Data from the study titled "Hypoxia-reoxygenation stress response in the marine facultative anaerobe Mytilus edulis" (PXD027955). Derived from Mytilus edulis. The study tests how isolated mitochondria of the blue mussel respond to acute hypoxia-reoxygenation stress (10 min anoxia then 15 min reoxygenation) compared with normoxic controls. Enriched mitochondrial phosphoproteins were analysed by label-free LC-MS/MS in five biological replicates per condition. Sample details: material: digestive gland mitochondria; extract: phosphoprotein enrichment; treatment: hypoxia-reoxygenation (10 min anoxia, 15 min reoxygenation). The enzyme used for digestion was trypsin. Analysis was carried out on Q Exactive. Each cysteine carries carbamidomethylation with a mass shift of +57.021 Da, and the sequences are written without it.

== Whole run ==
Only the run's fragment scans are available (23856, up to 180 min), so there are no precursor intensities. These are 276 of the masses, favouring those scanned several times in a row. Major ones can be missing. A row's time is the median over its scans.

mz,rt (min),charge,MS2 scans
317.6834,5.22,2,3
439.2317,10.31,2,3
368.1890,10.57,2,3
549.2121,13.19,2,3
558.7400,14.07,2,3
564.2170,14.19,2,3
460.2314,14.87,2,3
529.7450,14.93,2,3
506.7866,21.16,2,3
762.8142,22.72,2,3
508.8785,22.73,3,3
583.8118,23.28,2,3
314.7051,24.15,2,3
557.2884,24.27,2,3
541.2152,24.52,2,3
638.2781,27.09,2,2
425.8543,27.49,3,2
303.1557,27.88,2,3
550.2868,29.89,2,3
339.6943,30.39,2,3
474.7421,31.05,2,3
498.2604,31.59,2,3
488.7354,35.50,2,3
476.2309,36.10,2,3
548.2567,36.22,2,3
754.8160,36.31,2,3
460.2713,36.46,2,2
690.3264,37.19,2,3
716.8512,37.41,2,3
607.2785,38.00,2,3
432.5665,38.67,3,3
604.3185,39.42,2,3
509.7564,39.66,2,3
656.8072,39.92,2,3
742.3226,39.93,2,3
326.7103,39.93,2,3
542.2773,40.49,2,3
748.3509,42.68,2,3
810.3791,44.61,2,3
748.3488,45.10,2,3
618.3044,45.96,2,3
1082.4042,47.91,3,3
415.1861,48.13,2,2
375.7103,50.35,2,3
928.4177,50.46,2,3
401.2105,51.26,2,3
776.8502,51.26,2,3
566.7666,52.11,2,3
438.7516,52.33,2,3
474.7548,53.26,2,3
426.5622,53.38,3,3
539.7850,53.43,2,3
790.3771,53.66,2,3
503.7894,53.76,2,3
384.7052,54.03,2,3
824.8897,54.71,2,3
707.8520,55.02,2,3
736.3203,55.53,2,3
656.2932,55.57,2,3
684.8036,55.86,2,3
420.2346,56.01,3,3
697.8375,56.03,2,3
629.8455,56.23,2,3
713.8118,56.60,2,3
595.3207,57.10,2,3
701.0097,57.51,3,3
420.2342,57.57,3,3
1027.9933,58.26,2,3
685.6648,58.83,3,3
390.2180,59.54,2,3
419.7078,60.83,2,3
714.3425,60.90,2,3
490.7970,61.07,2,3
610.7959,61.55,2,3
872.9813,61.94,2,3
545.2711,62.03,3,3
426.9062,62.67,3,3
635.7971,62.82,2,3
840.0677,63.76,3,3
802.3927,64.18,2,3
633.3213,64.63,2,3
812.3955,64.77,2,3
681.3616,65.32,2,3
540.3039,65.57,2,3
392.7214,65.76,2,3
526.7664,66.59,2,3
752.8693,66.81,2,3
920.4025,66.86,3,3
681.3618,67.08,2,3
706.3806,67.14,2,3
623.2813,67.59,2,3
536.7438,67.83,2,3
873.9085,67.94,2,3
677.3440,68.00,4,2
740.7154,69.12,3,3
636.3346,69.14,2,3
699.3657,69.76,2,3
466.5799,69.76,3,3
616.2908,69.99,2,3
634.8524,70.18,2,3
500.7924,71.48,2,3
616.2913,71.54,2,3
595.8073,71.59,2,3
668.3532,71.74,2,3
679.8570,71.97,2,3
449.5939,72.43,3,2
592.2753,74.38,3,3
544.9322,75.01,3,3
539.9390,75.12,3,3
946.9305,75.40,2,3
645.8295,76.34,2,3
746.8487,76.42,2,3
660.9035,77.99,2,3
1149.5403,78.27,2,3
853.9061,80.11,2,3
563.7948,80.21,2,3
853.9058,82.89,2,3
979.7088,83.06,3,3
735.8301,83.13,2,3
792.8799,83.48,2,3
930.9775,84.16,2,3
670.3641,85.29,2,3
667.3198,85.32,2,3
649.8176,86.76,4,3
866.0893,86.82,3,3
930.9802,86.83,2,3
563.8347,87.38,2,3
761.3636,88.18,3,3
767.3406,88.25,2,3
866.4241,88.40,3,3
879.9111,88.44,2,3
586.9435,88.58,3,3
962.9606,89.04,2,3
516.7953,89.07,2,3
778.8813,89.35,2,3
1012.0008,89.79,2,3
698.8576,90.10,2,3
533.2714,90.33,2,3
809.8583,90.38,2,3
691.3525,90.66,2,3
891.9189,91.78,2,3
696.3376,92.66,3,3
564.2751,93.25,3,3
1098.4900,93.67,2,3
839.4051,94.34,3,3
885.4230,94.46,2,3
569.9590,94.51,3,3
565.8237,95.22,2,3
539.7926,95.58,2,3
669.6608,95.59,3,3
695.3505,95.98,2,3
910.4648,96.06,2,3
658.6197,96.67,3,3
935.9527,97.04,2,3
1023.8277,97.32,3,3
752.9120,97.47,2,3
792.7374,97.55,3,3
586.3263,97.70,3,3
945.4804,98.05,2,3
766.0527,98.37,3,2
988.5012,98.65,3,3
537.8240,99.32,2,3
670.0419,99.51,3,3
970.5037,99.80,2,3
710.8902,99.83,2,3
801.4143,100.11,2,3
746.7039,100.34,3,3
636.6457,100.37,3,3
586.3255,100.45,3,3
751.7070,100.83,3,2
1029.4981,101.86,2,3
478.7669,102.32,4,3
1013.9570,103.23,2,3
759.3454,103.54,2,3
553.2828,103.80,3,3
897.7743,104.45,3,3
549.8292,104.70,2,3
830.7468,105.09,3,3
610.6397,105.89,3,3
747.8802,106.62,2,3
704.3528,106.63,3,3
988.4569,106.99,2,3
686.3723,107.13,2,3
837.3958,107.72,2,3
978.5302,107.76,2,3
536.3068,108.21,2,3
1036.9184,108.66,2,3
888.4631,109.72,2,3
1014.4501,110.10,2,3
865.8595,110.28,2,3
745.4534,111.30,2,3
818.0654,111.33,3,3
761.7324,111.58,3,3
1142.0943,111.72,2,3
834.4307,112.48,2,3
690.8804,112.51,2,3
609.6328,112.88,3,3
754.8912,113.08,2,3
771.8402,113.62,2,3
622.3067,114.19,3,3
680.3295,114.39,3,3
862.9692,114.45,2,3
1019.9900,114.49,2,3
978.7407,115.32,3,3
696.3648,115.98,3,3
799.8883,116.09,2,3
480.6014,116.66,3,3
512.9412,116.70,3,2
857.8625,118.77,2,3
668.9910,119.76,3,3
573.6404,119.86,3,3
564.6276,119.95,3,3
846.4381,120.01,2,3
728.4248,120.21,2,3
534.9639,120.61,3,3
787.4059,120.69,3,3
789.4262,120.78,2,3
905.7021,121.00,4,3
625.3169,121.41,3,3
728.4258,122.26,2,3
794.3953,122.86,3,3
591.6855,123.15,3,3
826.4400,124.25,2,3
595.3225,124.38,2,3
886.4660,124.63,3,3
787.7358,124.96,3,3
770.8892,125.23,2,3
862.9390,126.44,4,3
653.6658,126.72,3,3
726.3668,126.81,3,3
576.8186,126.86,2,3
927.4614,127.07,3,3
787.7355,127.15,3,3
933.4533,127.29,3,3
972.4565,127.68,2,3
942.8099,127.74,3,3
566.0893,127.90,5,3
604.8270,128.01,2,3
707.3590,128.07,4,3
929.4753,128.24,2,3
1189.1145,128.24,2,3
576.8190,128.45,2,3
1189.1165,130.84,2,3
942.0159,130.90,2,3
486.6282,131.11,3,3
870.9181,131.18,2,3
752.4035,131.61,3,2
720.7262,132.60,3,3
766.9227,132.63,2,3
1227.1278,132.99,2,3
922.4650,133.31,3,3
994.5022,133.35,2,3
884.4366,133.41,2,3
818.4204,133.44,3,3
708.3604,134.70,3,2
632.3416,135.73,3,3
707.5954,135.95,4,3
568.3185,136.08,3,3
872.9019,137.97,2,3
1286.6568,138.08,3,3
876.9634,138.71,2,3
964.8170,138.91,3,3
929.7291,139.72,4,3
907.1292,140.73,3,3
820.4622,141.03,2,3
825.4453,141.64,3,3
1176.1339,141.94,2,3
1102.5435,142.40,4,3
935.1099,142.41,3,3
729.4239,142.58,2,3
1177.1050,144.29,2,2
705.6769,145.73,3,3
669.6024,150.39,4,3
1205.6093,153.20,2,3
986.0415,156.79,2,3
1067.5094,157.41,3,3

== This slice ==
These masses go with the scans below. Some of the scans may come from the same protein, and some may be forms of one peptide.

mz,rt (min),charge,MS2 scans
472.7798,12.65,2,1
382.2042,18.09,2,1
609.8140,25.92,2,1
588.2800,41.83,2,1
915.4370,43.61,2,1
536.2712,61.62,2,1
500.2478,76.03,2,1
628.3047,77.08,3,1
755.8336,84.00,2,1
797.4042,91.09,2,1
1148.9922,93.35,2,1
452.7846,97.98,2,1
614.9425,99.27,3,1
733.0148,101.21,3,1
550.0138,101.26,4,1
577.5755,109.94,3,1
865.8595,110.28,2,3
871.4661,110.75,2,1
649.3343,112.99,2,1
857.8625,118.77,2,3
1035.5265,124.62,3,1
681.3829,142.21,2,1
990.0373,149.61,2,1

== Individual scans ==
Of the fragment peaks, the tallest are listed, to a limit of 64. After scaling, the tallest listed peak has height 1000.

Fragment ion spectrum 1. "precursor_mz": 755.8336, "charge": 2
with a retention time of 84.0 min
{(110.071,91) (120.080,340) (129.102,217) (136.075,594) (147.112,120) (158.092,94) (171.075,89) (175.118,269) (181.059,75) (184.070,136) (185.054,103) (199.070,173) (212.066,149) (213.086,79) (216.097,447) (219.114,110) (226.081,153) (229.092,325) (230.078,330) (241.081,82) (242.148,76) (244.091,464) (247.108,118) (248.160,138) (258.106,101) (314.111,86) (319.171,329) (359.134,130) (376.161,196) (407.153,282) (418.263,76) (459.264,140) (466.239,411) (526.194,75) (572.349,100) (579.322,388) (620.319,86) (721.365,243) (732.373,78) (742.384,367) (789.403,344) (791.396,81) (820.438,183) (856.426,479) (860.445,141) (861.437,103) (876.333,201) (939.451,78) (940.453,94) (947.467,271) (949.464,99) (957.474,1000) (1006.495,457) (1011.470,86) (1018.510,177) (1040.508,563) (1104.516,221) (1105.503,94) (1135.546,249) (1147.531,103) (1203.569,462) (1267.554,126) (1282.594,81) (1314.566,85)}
Candidate: NEYM[+15.9949]TNYLFGSR (prob. 99%)
Peak annotations:
y(8)	957.47
imm. Y	136.08
y(9)-64	1040.51
y(7)	856.43
b(2)	244.09
y(10)-64	1203.57
a(2)	216.10
y(4)	466.24
y(5)	579.32
y(6)	742.38
imm. F	120.08
y(3)	319.17
b(3)	407.15
y(1)	175.12
y(9)	1104.52
b(2)-18	226.08
y(8)-17	940.45
y(1)-17	158.09
YM[+15.9949]TN internal	526.19

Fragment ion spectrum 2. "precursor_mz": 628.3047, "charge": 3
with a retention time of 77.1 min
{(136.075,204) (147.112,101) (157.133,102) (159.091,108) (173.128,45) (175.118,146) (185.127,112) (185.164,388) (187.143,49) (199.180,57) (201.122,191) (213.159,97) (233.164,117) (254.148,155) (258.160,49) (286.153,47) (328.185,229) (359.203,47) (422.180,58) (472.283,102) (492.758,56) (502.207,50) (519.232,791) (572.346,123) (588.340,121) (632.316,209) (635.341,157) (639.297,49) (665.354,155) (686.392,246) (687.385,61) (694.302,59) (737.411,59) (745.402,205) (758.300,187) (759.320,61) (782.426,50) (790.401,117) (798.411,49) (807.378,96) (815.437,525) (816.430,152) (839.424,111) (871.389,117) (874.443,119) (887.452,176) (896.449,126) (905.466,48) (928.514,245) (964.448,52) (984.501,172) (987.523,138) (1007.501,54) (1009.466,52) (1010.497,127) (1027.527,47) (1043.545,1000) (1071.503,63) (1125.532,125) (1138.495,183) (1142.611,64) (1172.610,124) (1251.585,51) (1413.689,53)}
Candidate: VWQCHGQLEIIPCSR (prob. 99%)
Peak annotations:
y(4)	519.23
y(5)	632.32
y(6)	745.40
b(9)	1138.50
y(1)	175.12
y(8)	987.52
y(10)	1172.61
y(7)	874.44
imm. W	159.09
y(3)	422.18
b(8)	1009.47
b(10)	1251.59
y(4)-17	502.21
a(2)	258.16
b(2)	286.15
Likely co-fragmented peptide: LVDIENGQVLR, charge 2, m/z 628.35; its peaks: b(2) 213.16, b(3) 328.19, y(5) 572.35, y(6) 686.39, y(7) 815.44, y(8) 928.51, y(9) 1043.55, y(10) 1142.61

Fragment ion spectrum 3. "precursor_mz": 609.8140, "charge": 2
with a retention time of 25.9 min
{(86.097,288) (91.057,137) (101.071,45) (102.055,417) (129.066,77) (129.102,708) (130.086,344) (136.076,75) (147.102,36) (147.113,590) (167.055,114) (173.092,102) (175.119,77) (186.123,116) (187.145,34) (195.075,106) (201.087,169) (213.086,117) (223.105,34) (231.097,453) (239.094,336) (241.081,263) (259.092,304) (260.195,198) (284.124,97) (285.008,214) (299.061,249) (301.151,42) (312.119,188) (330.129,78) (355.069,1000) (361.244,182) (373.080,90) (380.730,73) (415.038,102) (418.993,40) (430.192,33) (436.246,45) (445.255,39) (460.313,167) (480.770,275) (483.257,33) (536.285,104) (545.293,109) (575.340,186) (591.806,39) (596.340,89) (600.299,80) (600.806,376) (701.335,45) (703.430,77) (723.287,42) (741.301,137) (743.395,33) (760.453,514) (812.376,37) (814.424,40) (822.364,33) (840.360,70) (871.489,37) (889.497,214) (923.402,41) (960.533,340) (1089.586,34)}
Candidate: EEAEGKDVTLK (prob. 99%)
Peak annotations:
y(1)-18	129.10
y(1)	147.11
y(7)	760.45
a(2)	231.10
a(1)	102.06
prec-18^2	600.81
y(1)-17	130.09
y(9)	960.53
b(2)	259.09
imm. L/I	86.10
y(9)^2	480.77
b(2)-18	241.08
y(8)	889.50
y(2)	260.20
b(3)-18	312.12
y(5)	575.34
y(3)	361.24
EA internal	201.09
y(4)	460.31
b(7)-18	741.30
GK internal	186.12
y(10)^2	545.29
y(10)-18^2	536.29
EA-28 internal	173.09
b(3)	330.13
y(6)	703.43
y(7)^2	380.73
y(8)-18^2	436.25
GKD internal	301.15
y(8)^2	445.26
y(8)-18	871.49
y(10)	1089.59
EGKD internal	430.19

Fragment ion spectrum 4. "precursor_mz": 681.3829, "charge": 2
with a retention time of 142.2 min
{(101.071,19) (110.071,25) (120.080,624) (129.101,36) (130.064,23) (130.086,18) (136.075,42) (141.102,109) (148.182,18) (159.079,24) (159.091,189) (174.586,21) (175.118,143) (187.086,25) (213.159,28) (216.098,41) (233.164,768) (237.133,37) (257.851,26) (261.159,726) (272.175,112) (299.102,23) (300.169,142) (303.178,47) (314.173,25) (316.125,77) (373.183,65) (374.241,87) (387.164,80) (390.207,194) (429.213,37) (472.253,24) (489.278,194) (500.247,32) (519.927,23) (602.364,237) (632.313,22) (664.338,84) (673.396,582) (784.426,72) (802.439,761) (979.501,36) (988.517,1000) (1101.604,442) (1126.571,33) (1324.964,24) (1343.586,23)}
Candidate: FLLWEALVSQR (prob. 99%)
Peak annotations:
y(8)	988.52
a(2)	233.16
y(7)	802.44
b(2)	261.16
imm. F	120.08
y(6)	673.40
y(9)	1101.60
y(5)	602.36
y(3)	390.21
y(4)	489.28
imm. W	159.09
y(1)	175.12
LW internal	300.17
LW-28 internal	272.18
b(3)	374.24
WEA internal	387.16
WE internal	316.13
y(7)-18	784.43
y(3)-17	373.18
y(2)	303.18
SQ internal	216.10
LWE internal	429.21
LWEA internal	500.25
LV internal	213.16
EAL internal	314.17
y(4)-17	472.25
imm. Q	101.07

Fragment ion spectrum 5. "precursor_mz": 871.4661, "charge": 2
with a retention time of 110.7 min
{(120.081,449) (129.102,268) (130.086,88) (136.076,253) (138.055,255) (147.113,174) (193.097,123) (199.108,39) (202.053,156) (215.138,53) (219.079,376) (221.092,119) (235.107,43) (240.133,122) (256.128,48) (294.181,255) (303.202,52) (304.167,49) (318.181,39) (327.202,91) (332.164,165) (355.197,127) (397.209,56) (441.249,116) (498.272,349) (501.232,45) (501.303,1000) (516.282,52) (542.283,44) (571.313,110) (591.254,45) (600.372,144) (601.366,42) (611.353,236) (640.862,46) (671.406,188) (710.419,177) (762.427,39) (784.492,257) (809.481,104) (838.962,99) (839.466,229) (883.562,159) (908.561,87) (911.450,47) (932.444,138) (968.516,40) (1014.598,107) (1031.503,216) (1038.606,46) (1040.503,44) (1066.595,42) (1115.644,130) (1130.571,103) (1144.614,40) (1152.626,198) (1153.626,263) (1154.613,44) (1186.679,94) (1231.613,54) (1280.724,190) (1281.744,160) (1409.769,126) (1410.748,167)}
Candidate: GYFSTATMVIAVPTGVK (prob. 99%)
Peak annotations:
y(5)	501.30
imm. F	120.08
y(1)-18	129.10
y(8)	784.49
imm. Y	136.08
y(7)	671.41
y(1)	147.11
y(9)	883.56
y(6)	600.37
y(11)	1115.64
VPTG internal	355.20
a(2)	193.10
b(2)	221.09
y(10)	1014.60
y(12)	1186.68
y(1)-17	130.09
y(3)	303.20
PTG internal	256.13
Likely co-fragmented peptide: AM[+15.9949]IEKDEVVVIGFFK, charge 2, m/z 870.97; its peaks: b(2) 219.08, y(2) 294.18, b(3) 332.16, y(3) 441.25, y(4) 498.27, y(5) 611.35, y(6) 710.42, y(8) 908.56, b(9) 1031.50, b(10) 1130.57, y(10) 1152.63, y(11) 1280.72, y(12) 1409.77

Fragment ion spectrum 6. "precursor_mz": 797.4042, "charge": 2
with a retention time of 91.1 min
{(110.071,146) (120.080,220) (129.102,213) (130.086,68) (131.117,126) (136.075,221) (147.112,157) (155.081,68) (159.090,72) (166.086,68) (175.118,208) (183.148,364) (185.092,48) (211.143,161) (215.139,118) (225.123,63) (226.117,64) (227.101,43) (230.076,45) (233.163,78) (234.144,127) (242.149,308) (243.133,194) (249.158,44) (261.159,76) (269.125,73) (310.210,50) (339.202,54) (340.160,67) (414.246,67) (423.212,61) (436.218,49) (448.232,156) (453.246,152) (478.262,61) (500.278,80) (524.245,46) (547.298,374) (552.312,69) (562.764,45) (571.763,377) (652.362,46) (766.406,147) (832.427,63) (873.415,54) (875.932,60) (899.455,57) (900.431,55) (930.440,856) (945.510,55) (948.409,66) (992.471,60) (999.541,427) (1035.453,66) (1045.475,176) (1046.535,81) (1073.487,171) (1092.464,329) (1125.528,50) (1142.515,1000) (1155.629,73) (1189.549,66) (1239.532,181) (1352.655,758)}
Candidate: IQPLPDGPNDVSWR (prob. 99%)
Peak annotations:
y(10)	1142.52
y(8)	930.44
y(12)	1352.66
y(10)^2	571.76
y(4)	547.30
PL-28 internal	183.15
b(2)	242.15
y(1)	175.12
y(9)	1045.48
PL internal	211.14
y(3)	448.23
GPN internal	269.13
imm. W	159.09
GP internal	155.08
QP internal	226.12
b(2)-17	225.12
b(3)	339.20
y(7)	873.42
ND internal	230.08

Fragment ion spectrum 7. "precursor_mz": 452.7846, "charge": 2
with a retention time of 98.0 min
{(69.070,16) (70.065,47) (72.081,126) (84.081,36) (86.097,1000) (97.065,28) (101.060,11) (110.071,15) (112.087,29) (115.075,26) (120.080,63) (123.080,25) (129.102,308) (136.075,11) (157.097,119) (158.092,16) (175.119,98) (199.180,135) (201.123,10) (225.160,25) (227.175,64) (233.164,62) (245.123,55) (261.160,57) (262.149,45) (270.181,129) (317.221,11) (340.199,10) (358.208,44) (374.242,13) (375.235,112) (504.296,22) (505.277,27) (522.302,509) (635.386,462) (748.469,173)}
Candidate: GVILFLSR (prob. 99%)
Peak annotations:
imm. L/I	86.10
y(4)	522.30
y(5)	635.39
a(2)	129.10
y(6)	748.47
IL-28 internal	199.18
b(3)	270.18
imm. V	72.08
b(2)	157.10
y(3)	375.24
y(1)	175.12
IL internal	227.18
imm. F	120.08
LF-28 internal	233.16
LF internal	261.16
y(2)-17	245.12
y(2)	262.15
y(3)-17	358.21
imm. R-17	112.09
y(4)-17	505.28
y(4)-18	504.30
y(1)-17	158.09
ILF internal	374.24
LS internal	201.12

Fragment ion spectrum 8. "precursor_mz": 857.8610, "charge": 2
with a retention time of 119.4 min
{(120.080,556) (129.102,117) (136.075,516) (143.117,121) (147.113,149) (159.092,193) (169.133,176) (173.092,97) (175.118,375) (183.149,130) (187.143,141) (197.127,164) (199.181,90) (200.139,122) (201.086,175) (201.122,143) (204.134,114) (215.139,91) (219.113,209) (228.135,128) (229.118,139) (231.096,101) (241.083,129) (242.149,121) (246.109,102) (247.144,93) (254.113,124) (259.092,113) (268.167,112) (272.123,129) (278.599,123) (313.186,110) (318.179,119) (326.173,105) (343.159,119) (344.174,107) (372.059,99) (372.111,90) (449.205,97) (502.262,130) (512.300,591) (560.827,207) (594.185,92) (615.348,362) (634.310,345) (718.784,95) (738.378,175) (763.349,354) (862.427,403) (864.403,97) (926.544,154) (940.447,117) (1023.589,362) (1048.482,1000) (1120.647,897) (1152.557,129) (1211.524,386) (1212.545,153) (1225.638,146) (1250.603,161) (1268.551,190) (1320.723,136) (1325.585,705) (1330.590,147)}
Candidate: EEMGGYGEVESWWR (prob. 99%)
Peak annotations:
y(8)	1048.48
y(11)	1325.59
imm. Y	136.08
y(6)	862.43
y(1)	175.12
y(5)	763.35
y(4)	634.31
imm. W	159.09
y(10)	1268.55
b(2)-18	241.08
b(2)	259.09
y(2)-17	344.17
a(2)	231.10
YGEV internal	449.21

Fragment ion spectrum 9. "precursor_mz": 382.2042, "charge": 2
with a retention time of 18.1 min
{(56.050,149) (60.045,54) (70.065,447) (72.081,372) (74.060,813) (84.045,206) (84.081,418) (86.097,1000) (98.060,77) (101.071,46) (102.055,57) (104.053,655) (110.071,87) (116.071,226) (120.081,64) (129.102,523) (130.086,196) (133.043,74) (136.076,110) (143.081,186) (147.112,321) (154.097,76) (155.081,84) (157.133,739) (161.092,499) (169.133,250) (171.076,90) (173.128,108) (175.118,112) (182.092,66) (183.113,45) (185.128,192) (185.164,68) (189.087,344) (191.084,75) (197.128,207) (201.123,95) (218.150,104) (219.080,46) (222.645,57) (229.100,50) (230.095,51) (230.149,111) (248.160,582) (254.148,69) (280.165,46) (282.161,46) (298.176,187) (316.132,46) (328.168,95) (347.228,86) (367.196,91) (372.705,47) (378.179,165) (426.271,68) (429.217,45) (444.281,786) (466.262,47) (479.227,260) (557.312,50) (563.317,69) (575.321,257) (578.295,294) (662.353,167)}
Candidate: TSMPVTK (prob. 99%)
Peak annotations:
a(1)	74.06
y(4)	444.28
imm. M	104.05
y(2)	248.16
y(1)-18	129.10
a(2)	161.09
imm. P	70.07
imm. K-17	84.08
imm. V	72.08
b(2)	189.09
y(1)	147.11
y(5)	575.32
PV-28 internal	169.13
PV internal	197.13
y(1)-17	130.09
PVT internal	298.18
y(6)	662.35
y(2)-18	230.15
VT-28 internal	173.13
MPV internal	328.17
VT internal	201.12
b(2)-18	171.08
y(3)	347.23
SM-28 internal	191.08
y(4)-18	426.27
y(4)^2	222.65
imm. S	60.05
y(5)-18	557.31
MP internal	229.10
SMP internal	316.13
SM internal	219.08
PVT-18 internal	280.17
MPVT internal	429.22
VT-18 internal	183.11

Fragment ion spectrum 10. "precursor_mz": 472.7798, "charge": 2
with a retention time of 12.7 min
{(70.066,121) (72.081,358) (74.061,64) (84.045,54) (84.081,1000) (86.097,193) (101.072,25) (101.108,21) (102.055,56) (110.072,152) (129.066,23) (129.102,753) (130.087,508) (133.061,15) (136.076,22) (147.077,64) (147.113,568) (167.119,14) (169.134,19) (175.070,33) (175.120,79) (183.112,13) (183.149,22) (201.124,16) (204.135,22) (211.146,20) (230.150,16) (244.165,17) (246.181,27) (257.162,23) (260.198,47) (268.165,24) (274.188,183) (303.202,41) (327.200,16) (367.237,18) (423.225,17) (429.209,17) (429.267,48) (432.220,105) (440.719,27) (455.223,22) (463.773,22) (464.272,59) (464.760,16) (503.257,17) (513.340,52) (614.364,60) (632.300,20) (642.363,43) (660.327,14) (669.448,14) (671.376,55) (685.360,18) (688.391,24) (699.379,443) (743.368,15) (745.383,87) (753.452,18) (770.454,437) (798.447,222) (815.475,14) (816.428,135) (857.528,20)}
Candidate: SSTRPLGVK (prob. 99%)
Peak annotations:
imm. K-17	84.08
y(1)-18	129.10
y(1)	147.11
y(1)-17	130.09
b(7)	699.38
a(8)	770.45
imm. V	72.08
b(8)	798.45
imm. L/I	86.10
imm. P	70.07
b(4)	432.22
imm. T	74.06
a(2)	147.08
a(6)	614.36
prec-17^2	464.27
y(5)	513.34
y(8)^2	429.27
b(6)	642.36
y(3)	303.20
b(2)	175.07
y(2)	246.18
PLG internal	268.17
PL-28 internal	183.15
prec-18^2	463.77
imm. K	101.11
PL internal	211.15
y(8)	857.53
y(7)-17	753.45
y(6)	669.45

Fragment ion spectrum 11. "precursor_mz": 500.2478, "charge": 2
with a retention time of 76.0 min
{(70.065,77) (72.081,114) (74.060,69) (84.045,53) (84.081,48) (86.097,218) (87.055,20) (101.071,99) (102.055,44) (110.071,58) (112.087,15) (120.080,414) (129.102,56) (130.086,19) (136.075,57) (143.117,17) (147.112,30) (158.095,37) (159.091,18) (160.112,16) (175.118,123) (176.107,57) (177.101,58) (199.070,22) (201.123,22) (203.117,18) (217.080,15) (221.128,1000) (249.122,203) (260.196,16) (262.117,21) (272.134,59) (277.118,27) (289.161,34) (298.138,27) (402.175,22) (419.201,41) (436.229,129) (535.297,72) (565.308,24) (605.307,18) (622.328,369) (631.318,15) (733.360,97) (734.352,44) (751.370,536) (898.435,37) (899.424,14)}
Candidate: TFESVFNR (prob. 99%)
Peak annotations:
a(2)	221.13
y(6)	751.37
imm. F	120.08
y(5)	622.33
b(2)	249.12
y(3)	436.23
y(1)	175.12
imm. V	72.08
y(6)-18	733.36
y(4)	535.30
a(1)	74.06
y(2)-17	272.13
imm. E-18	84.05
imm. E	102.06
y(3)-17	419.20
y(7)	898.44
y(2)	289.16
FE internal	277.12
ES-18 internal	199.07
FN internal	262.12
imm. N	87.06
y(5)-17	605.31
imm. R-17	112.09
ES internal	217.08

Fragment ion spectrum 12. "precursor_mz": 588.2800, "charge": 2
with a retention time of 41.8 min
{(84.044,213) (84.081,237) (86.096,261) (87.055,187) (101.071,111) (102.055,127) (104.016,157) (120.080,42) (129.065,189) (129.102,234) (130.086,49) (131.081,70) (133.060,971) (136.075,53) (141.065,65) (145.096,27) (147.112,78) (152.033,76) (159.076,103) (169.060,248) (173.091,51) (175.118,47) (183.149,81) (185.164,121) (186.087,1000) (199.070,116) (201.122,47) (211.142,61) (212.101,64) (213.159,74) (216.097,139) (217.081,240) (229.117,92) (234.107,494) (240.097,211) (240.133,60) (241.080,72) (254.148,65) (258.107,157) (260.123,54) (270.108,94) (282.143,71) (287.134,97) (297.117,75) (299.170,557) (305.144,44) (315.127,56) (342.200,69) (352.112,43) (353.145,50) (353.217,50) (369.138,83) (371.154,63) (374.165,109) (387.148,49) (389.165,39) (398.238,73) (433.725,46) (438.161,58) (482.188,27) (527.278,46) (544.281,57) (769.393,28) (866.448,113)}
Candidate: GQLVEQESATN (prob. 99%)
Peak annotations:
b(2)	186.09
y(1)	133.06
b(3)	299.17
y(2)	234.11
imm. L/I	86.10
b(2)-17	169.06
y(2)-17	217.08
imm. E-18	84.04
EQ-18 internal	240.10
imm. N	87.06
EQ internal	258.11
y(2)-18	216.10
imm. E	102.06
LV-28 internal	185.16
imm. Q	101.07
y(4)-18	374.17
SA internal	159.08
y(3)-18	287.13
VE internal	229.12
EQE-18 internal	369.14
LV internal	213.16
b(4)	398.24
b(3)-17	282.14
SA-28 internal	131.08
LVE internal	342.20
SA-18 internal	141.07
SAT internal	260.12
AT internal	173.09
EQE internal	387.15
VE-28 internal	201.12
b(5)	527.28
y(3)	305.14
ESAT internal	389.17
AT-28 internal	145.10

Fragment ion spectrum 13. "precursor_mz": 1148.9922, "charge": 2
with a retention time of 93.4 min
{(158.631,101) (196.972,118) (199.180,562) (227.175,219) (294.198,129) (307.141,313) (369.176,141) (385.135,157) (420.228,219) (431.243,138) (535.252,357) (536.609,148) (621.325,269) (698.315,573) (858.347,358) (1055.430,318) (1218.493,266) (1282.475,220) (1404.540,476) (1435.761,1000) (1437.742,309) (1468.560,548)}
Candidate: IIEGESSLDAYNM[+15.9949]CYDLCK (prob. 90%)
Peak annotations:
y(5)	698.32
a(2)	199.18
y(11)	1468.56
y(6)	858.35
y(4)	535.25
y(8)-64	1055.43
y(2)	307.14
y(9)-64	1218.49
y(9)	1282.48
b(2)	227.18
y(3)	420.23

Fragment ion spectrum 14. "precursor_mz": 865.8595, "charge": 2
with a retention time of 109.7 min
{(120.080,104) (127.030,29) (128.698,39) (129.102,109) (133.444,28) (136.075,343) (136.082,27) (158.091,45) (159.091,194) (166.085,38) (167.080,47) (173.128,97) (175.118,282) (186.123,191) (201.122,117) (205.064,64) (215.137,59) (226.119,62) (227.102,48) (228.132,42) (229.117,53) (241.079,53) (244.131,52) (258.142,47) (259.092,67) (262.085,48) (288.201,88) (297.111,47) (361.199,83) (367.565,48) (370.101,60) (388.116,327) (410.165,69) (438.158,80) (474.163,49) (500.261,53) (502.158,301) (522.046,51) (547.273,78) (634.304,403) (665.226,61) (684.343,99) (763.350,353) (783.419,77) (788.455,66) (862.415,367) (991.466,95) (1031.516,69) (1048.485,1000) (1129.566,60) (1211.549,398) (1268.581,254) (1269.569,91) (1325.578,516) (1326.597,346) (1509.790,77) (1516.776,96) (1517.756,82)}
Relative to scan 8, the neutral mass is about 16.00 Da heavier. Shared peaks include that scan's b(2), y(1), y(4), y(5), y(6), y(8) and y(11).
Candidate: EEM[+15.9949]GGYGEVESWWR (prob. 99%)
Peak annotations:
y(8)	1048.49
y(11)	1325.58
y(4)	634.30
y(9)	1211.55
y(6)	862.42
y(5)	763.35
imm. Y	136.08
b(3)-18	388.12
b(5)-18	502.16
y(1)	175.12
y(10)	1268.58
imm. W	159.09
EV-28 internal	201.12
y(7)	991.47
y(2)	361.20
y(3)	547.27
b(2)	259.09
M[+15.9949]G internal	205.06
b(6)-18	665.23
b(2)-18	241.08
EV internal	229.12
M[+15.9949]GG internal	262.09
y(1)-17	158.09

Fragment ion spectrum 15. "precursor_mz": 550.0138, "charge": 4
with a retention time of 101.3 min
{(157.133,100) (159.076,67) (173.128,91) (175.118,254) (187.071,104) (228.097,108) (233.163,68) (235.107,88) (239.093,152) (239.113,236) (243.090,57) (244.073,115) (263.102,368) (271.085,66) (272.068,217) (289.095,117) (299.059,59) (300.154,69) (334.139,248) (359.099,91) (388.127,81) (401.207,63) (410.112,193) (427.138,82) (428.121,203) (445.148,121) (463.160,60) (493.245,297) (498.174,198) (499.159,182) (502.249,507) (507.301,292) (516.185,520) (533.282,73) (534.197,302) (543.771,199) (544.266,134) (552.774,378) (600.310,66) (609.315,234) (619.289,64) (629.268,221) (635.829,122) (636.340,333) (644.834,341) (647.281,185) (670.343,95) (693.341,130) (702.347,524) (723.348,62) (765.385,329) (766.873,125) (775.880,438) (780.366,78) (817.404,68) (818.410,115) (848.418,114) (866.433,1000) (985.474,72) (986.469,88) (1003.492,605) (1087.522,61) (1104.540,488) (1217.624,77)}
Candidate: QCSSAIFDALTHTEEGFKR (prob. 99%)
Peak annotations:
y(7)	866.43
y(8)	1003.49
y(12)^2	702.35
b(5)-18	516.19
y(8)^2	502.25
y(9)	1104.54
y(13)^2	775.88
y(9)^2	552.77
FD internal	263.10
y(11)^2	644.83
y(5)	636.34
y(6)	765.39
b(5)	534.20
y(8)-18^2	493.25
y(4)	507.30
y(1)	175.12
FDA internal	334.14
TH internal	239.11
y(10)^2	609.32
b(6)-18	629.27
b(2)-17	272.07
y(9)-18^2	543.77
b(6)	647.28
y(9)-17^2	544.27
y(12)-18^2	693.34
y(13)-18^2	766.87
y(11)-18^2	635.83
b(4)-18	445.15
b(2)	289.10
y(7)-18	848.42
DA internal	187.07
b(3)-17	359.10
FD-28 internal	235.11
y(8)-17	986.47
y(10)	1217.62
y(8)-18	985.47
DAL internal	300.15
SA internal	159.08
b(2)-18	271.09
y(10)-18^2	600.31
a(6)	619.29
y(9)-17	1087.52
b(4)	463.16

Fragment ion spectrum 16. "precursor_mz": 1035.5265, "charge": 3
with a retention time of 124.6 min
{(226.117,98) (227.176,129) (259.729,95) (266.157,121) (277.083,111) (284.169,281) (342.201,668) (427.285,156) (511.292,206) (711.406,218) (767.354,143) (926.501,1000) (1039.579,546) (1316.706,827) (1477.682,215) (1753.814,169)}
Candidate: LLDLQQNVVSEM[+15.9949]ESSVNYLSQTVNIHK (prob. 90%)
Peak annotations:
y(8)	926.50
y(11)	1316.71
b(3)	342.20
y(9)	1039.58
y(2)	284.17
b(6)	711.41
y(4)	511.29
b(2)	227.18
EM[+15.9949] internal	277.08

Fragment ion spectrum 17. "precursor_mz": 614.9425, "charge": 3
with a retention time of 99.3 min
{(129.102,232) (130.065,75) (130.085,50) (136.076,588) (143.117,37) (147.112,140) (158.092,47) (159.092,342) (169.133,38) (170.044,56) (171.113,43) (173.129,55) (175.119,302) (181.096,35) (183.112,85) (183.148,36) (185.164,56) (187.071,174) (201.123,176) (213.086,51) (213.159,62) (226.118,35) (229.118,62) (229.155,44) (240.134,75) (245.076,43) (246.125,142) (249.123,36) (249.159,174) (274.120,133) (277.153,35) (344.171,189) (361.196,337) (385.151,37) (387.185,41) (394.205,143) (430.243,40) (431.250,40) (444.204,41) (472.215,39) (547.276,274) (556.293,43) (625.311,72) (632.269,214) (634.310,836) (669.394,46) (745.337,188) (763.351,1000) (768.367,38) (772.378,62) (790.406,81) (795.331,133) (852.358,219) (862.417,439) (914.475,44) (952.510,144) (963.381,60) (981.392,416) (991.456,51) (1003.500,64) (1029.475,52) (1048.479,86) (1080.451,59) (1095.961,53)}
Relative to scan 8, the neutral mass is about 128.10 Da heavier. The peaks in common include scan 8's y(1), y(4), y(5), y(6) and y(8). Moved by the same mass: scan 8's b(2) to 387.19 (b(3) here).
Candidate: KEEMGGYGEVESWWR (prob. 99%)
Peak annotations:
y(5)	763.35
y(4)	634.31
imm. Y	136.08
y(6)	862.42
b(9)	981.39
imm. W	159.09
y(2)	361.20
y(1)	175.12
y(3)	547.28
b(8)	852.36
b(6)	632.27
y(2)-17	344.17
y(5)-18	745.34
EV-28 internal	201.12
GE internal	187.07
b(7)	795.33
y(8)	1048.48
b(2)-18	240.13
EV internal	229.12
b(9)-18	963.38
b(10)	1080.45
y(7)	991.46
y(1)-17	158.09
b(3)	387.19

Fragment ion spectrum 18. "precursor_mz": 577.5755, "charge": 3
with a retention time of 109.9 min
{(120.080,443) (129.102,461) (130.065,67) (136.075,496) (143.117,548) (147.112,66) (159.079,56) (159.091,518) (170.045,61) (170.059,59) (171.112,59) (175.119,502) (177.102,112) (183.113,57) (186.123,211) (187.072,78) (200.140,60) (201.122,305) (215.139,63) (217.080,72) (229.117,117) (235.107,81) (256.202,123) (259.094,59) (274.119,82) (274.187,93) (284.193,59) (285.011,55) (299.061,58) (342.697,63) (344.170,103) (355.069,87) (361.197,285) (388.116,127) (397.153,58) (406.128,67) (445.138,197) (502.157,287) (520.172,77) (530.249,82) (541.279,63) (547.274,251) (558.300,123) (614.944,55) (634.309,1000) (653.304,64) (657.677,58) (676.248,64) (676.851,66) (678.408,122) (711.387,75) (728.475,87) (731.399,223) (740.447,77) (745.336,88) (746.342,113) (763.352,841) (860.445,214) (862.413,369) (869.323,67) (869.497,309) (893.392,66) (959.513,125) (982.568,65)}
Same neutral mass as scan 14, in a different charge state and at about the same time. Recurring here: that scan's b(2), y(1), y(2), y(3), y(4), y(5) and y(6).
Candidate: EEM[+15.9949]GGYGEVESWWR (prob. 99%)
Peak annotations:
y(4)	634.31
y(5)	763.35
imm. W	159.09
y(1)	175.12
imm. Y	136.08
y(6)	862.41
EV-28 internal	201.12
b(5)-18	502.16
y(2)	361.20
y(3)	547.27
b(4)-18	445.14
b(3)-18	388.12
EV internal	229.12
y(2)-17	344.17
y(5)-18	745.34
SW internal	274.12
y(3)-17	530.25
GE internal	187.07
b(5)	520.17
ES internal	217.08
b(3)	406.13
b(2)	259.09

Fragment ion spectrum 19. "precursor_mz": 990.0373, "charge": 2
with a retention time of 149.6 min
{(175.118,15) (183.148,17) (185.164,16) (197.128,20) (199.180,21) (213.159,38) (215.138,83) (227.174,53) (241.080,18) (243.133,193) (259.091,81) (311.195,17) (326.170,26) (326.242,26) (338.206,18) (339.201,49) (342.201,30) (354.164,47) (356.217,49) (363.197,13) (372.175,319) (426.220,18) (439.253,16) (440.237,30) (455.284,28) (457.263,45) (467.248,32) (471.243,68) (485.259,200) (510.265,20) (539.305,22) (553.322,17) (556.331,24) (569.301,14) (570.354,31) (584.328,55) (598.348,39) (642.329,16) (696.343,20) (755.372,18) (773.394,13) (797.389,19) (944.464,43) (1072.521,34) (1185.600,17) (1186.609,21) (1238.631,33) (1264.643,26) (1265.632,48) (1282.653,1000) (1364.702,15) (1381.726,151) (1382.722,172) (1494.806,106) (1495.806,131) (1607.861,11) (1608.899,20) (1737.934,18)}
Candidate: IEEILVPLQFTWFTSR (prob. 99%)
Peak annotations:
y(10)	1282.65
b(3)	372.18
b(4)	485.26
b(2)	243.13
y(11) iso1	1382.72
y(11)	1381.73
y(12) iso1	1495.81
y(12)	1494.81
a(2)	215.14
EE internal	259.09
IL internal	227.17
EIL internal	356.22
PLQ internal	339.20
y(10)-17	1265.63
b(3)-18	354.16
a(4)	457.26
y(7)	944.46
b(5)	598.35
LV internal	213.16
y(8)	1072.52
b(4)-18	467.25
EILV internal	455.28
y(10)-18	1264.64
ILV internal	326.24
y(9) iso1	1186.61
IL-28 internal	199.18
VP internal	197.13
y(5)	696.34
y(4)	510.27
y(6)	797.39
EIL-18 internal	338.21
EE-18 internal	241.08
y(9)	1185.60
LV-28 internal	185.16
y(1)	175.12
y(11)-17	1364.70
y(3)	363.20
PLQFTW internal	773.39

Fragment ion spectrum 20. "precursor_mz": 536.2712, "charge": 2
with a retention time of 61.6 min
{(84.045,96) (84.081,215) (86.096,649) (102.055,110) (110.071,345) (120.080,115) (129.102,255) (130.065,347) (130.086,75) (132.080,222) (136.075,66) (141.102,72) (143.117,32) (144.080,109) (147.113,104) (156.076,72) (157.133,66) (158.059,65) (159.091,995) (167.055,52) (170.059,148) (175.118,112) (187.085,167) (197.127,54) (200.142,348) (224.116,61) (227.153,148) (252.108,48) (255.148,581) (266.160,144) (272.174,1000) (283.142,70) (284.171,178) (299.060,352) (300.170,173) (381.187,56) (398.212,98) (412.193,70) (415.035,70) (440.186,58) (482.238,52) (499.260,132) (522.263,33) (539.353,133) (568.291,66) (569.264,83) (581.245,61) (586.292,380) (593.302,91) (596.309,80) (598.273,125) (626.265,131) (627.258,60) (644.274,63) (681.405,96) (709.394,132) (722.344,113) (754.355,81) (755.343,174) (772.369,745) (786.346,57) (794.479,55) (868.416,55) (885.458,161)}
Candidate: WLWSTNHK (prob. 99%)
Peak annotations:
a(2)	272.17
imm. W	159.09
y(6)	772.37
imm. L/I	86.10
y(5)	586.29
imm. H	110.07
y(1)-18	129.10
imm. K-17	84.08
y(2)	284.17
y(6)-17	755.34
b(2)	300.17
y(7)	885.46
y(2)-18	266.16
y(4)	499.26
y(1)	147.11
y(3)	398.21
y(5)-17	569.26
y(6)-18	754.36
y(1)-17	130.09
STNH internal	440.19
y(3)-17	381.19
y(4)-17	482.24
NH internal	252.11

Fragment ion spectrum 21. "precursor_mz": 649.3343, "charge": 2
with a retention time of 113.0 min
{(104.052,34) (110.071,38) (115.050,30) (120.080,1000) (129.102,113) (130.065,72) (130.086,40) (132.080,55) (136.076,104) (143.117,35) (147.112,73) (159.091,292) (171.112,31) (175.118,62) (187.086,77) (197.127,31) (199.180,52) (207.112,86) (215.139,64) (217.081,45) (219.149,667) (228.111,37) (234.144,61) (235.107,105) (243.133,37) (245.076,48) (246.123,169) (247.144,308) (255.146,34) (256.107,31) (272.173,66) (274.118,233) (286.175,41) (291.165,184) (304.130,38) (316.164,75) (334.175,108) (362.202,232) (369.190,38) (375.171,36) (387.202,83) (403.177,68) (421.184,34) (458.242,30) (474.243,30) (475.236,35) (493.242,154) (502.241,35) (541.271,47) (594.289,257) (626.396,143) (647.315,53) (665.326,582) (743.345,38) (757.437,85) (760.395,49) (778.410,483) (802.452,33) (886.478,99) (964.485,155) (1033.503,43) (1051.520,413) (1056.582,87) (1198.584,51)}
Candidate: VFSWLATMAGSK (prob. 99%)
Peak annotations:
imm. F	120.08
a(2)	219.15
y(7)	665.33
y(8)	778.41
y(10)	1051.52
b(2)	247.14
imm. W	159.09
y(6)	594.29
SW internal	274.12
y(4)	362.20
y(3)	291.17
SW-28 internal	246.12
y(9)	964.49
y(5)	493.24
y(1)-18	129.10
b(3)	334.18
FS internal	235.11
FS-28 internal	207.11
SWL internal	387.20
b(3)-18	316.16
y(1)	147.11
FSW-18 internal	403.18
y(2)	234.14
y(7)-18	647.32
y(11)	1198.58
y(8)-18	760.40
y(10)-18	1033.50
LAT internal	286.18
y(1)-17	130.09
SWL-18 internal	369.19
ATM internal	304.13
ATMA internal	375.17
b(4)-18	502.24
y(5)-18	475.24
FSW internal	421.18
imm. M	104.05
SW-18 internal	256.11

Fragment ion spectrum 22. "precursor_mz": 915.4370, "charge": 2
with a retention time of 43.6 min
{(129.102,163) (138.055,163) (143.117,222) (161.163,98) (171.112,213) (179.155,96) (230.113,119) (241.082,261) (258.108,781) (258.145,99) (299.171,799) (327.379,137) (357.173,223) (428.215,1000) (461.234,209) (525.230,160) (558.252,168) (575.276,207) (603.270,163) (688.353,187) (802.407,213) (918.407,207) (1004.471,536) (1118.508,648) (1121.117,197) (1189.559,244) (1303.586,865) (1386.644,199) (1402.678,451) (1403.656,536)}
Candidate: AVQEVNANSDNLNDAQK (prob. 99%)
Peak annotations:
b(4)	428.22
y(12)	1303.59
b(3)	299.17
QE internal	258.11
y(10)	1118.51
y(9)	1004.47
y(13)	1402.68
y(11)	1189.56
a(2)	143.12
y(7)	802.41
b(2)	171.11
y(4)	461.23
y(5)	575.28
y(6)	688.35
y(5)-17	558.25
y(1)-18	129.10
QE-28 internal	230.11
y(2)-17	258.15

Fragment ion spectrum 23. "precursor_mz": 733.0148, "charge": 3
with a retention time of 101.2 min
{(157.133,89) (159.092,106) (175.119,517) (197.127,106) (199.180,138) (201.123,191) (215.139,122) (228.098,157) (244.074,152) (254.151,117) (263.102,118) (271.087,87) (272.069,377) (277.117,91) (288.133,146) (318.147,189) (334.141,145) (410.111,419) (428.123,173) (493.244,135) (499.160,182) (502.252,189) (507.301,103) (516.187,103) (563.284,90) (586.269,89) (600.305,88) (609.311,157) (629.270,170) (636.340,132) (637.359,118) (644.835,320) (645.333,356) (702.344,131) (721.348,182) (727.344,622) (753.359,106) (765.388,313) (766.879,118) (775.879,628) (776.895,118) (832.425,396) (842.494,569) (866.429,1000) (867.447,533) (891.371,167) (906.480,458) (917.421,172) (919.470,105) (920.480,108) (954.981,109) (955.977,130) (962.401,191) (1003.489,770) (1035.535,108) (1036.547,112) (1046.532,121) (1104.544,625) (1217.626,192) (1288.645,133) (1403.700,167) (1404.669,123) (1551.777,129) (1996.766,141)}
The same neutral mass as scan 15, in a different charge state and at about the same time. Shared peaks include scan 15's y(8), y(8)^2, y(9), y(10), y(10)^2, y(11)^2, y(12)^2 and y(13)^2.
Candidate: QCSSAIFDALTHTEEGFKR (prob. 99%)
Peak annotations:
y(7)	866.43
y(8)	1003.49
y(13)^2	775.88
y(9)	1104.54
prec-17^3	727.34
y(1)	175.12
y(14)^2	832.43
b(2)-17	272.07
y(11)^2 iso1	645.33
y(11)^2	644.84
y(6)	765.39
y(10)	1217.63
b(9)-18	962.40
y(8)^2	502.25
b(6)-18	629.27
b(8)-18	891.37
y(12)	1403.70
y(10)^2	609.31
FDA internal	334.14
y(8)-18^2	493.24
y(11)	1288.65
y(5)	636.34
y(12)^2	702.34
LT internal	215.14
y(13)-18^2	766.88
FD internal	263.10
y(4)^2	254.15
y(17)^2	954.98
LT-18 internal	197.13
b(5)-18	516.19
y(4)	507.30
y(10)-18^2	600.31
b(2)-18	271.09

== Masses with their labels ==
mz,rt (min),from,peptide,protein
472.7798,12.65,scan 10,SSTRPLGVK,ABI2 (A0A8S3TDQ9)
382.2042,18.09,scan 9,TSMPVTK,ACAD10 (A0A8S3RDD0)
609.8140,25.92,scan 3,EEAEGKDVTLK,Methenyltetrahydrofolate synthase domain-containing protein (A0A8S3SCC6)
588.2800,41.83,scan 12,GQLVEQESATN,PrlC (A0A8S3SVN8)
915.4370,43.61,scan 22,AVQEVNANSDNLNDAQK,PrlC (A0A8S3PS05)
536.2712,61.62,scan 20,WLWSTNHK,COI
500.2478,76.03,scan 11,TFESVFNR,PrlC (A0A8S3PS05)
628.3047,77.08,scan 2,VWQCHGQLEIIPCSR,Polypeptide N-acetylgalactosaminyltransferase (A0A8S3PXW3)
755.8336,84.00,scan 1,NEYM[+15.9949]TNYLFGSR,RP-S2 (A0A8S3TYX1)
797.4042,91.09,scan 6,IQPLPDGPNDVSWR,Polypeptide N-acetylgalactosaminyltransferase (A0A8S3PXW3)
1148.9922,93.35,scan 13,IIEGESSLDAYNM[+15.9949]CYDLCK,PrlC (A0A8S3SVN8)
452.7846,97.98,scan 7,GVILFLSR,RP-S2 (A0A8S3TYX1)
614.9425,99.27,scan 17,KEEMGGYGEVESWWR,COI
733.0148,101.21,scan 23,QCSSAIFDALTHTEEGFKR,PrlC (A0A8S3PS05)
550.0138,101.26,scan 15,QCSSAIFDALTHTEEGFKR,PrlC (A0A8S3PS05)
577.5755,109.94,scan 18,EEM[+15.9949]GGYGEVESWWR,COI
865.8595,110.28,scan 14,EEM[+15.9949]GGYGEVESWWR,COI
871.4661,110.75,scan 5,GYFSTATMVIAVPTGVK,COI
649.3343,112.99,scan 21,VFSWLATMAGSK,COI
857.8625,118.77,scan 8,EEMGGYGEVESWWR,COI
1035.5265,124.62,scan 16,LLDLQQNVVSEM[+15.9949]ESSVNYLSQTVNIHK,ABI2 (A0A8S3TDQ9)
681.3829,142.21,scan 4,FLLWEALVSQR,COI
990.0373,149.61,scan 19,IEEILVPLQFTWFTSR,PrlC (A0A8S3PS05)

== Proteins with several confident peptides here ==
- Scans 1 and 7: 2 peptides of RP-S2 (MEDL_49016, A0A8S3TYX1). These scans cover residues 111-122 and 152-159 of its 251 residues.
- Scans 2 and 6: 2 peptides of Polypeptide N-acetylgalactosaminyltransferase (MEDL_2919, A0A8S3PXW3). These scans cover residues 85-98 and 361-375 of its 591 residues.
- Scans 4, 5, 8, 14, 17, 18, 20 and 21: 6 peptides of Cytochrome c oxidase subunit 1 (COI, P41774). These scans cover residues 7-21, 23-30, 321-349 and 488-498 of its 551 residues.
- Scans 10 and 16: 2 peptides of ABI2 (MEDL_44648, A0A8S3TDQ9). These scans cover residues 75-101 and 117-125 of its 433 residues.
- Scans 11, 15, 19, 22 and 23: 4 peptides of PrlC (MEDL_1095, A0A8S3PS05). These scans cover residues 112-154 and 179-195 of its 415 residues.
- Scans 12 and 13: 2 peptides of PrlC (MEDL_37954, A0A8S3SVN8). These scans cover residues 300-318 and 415-425 of its 425 residues.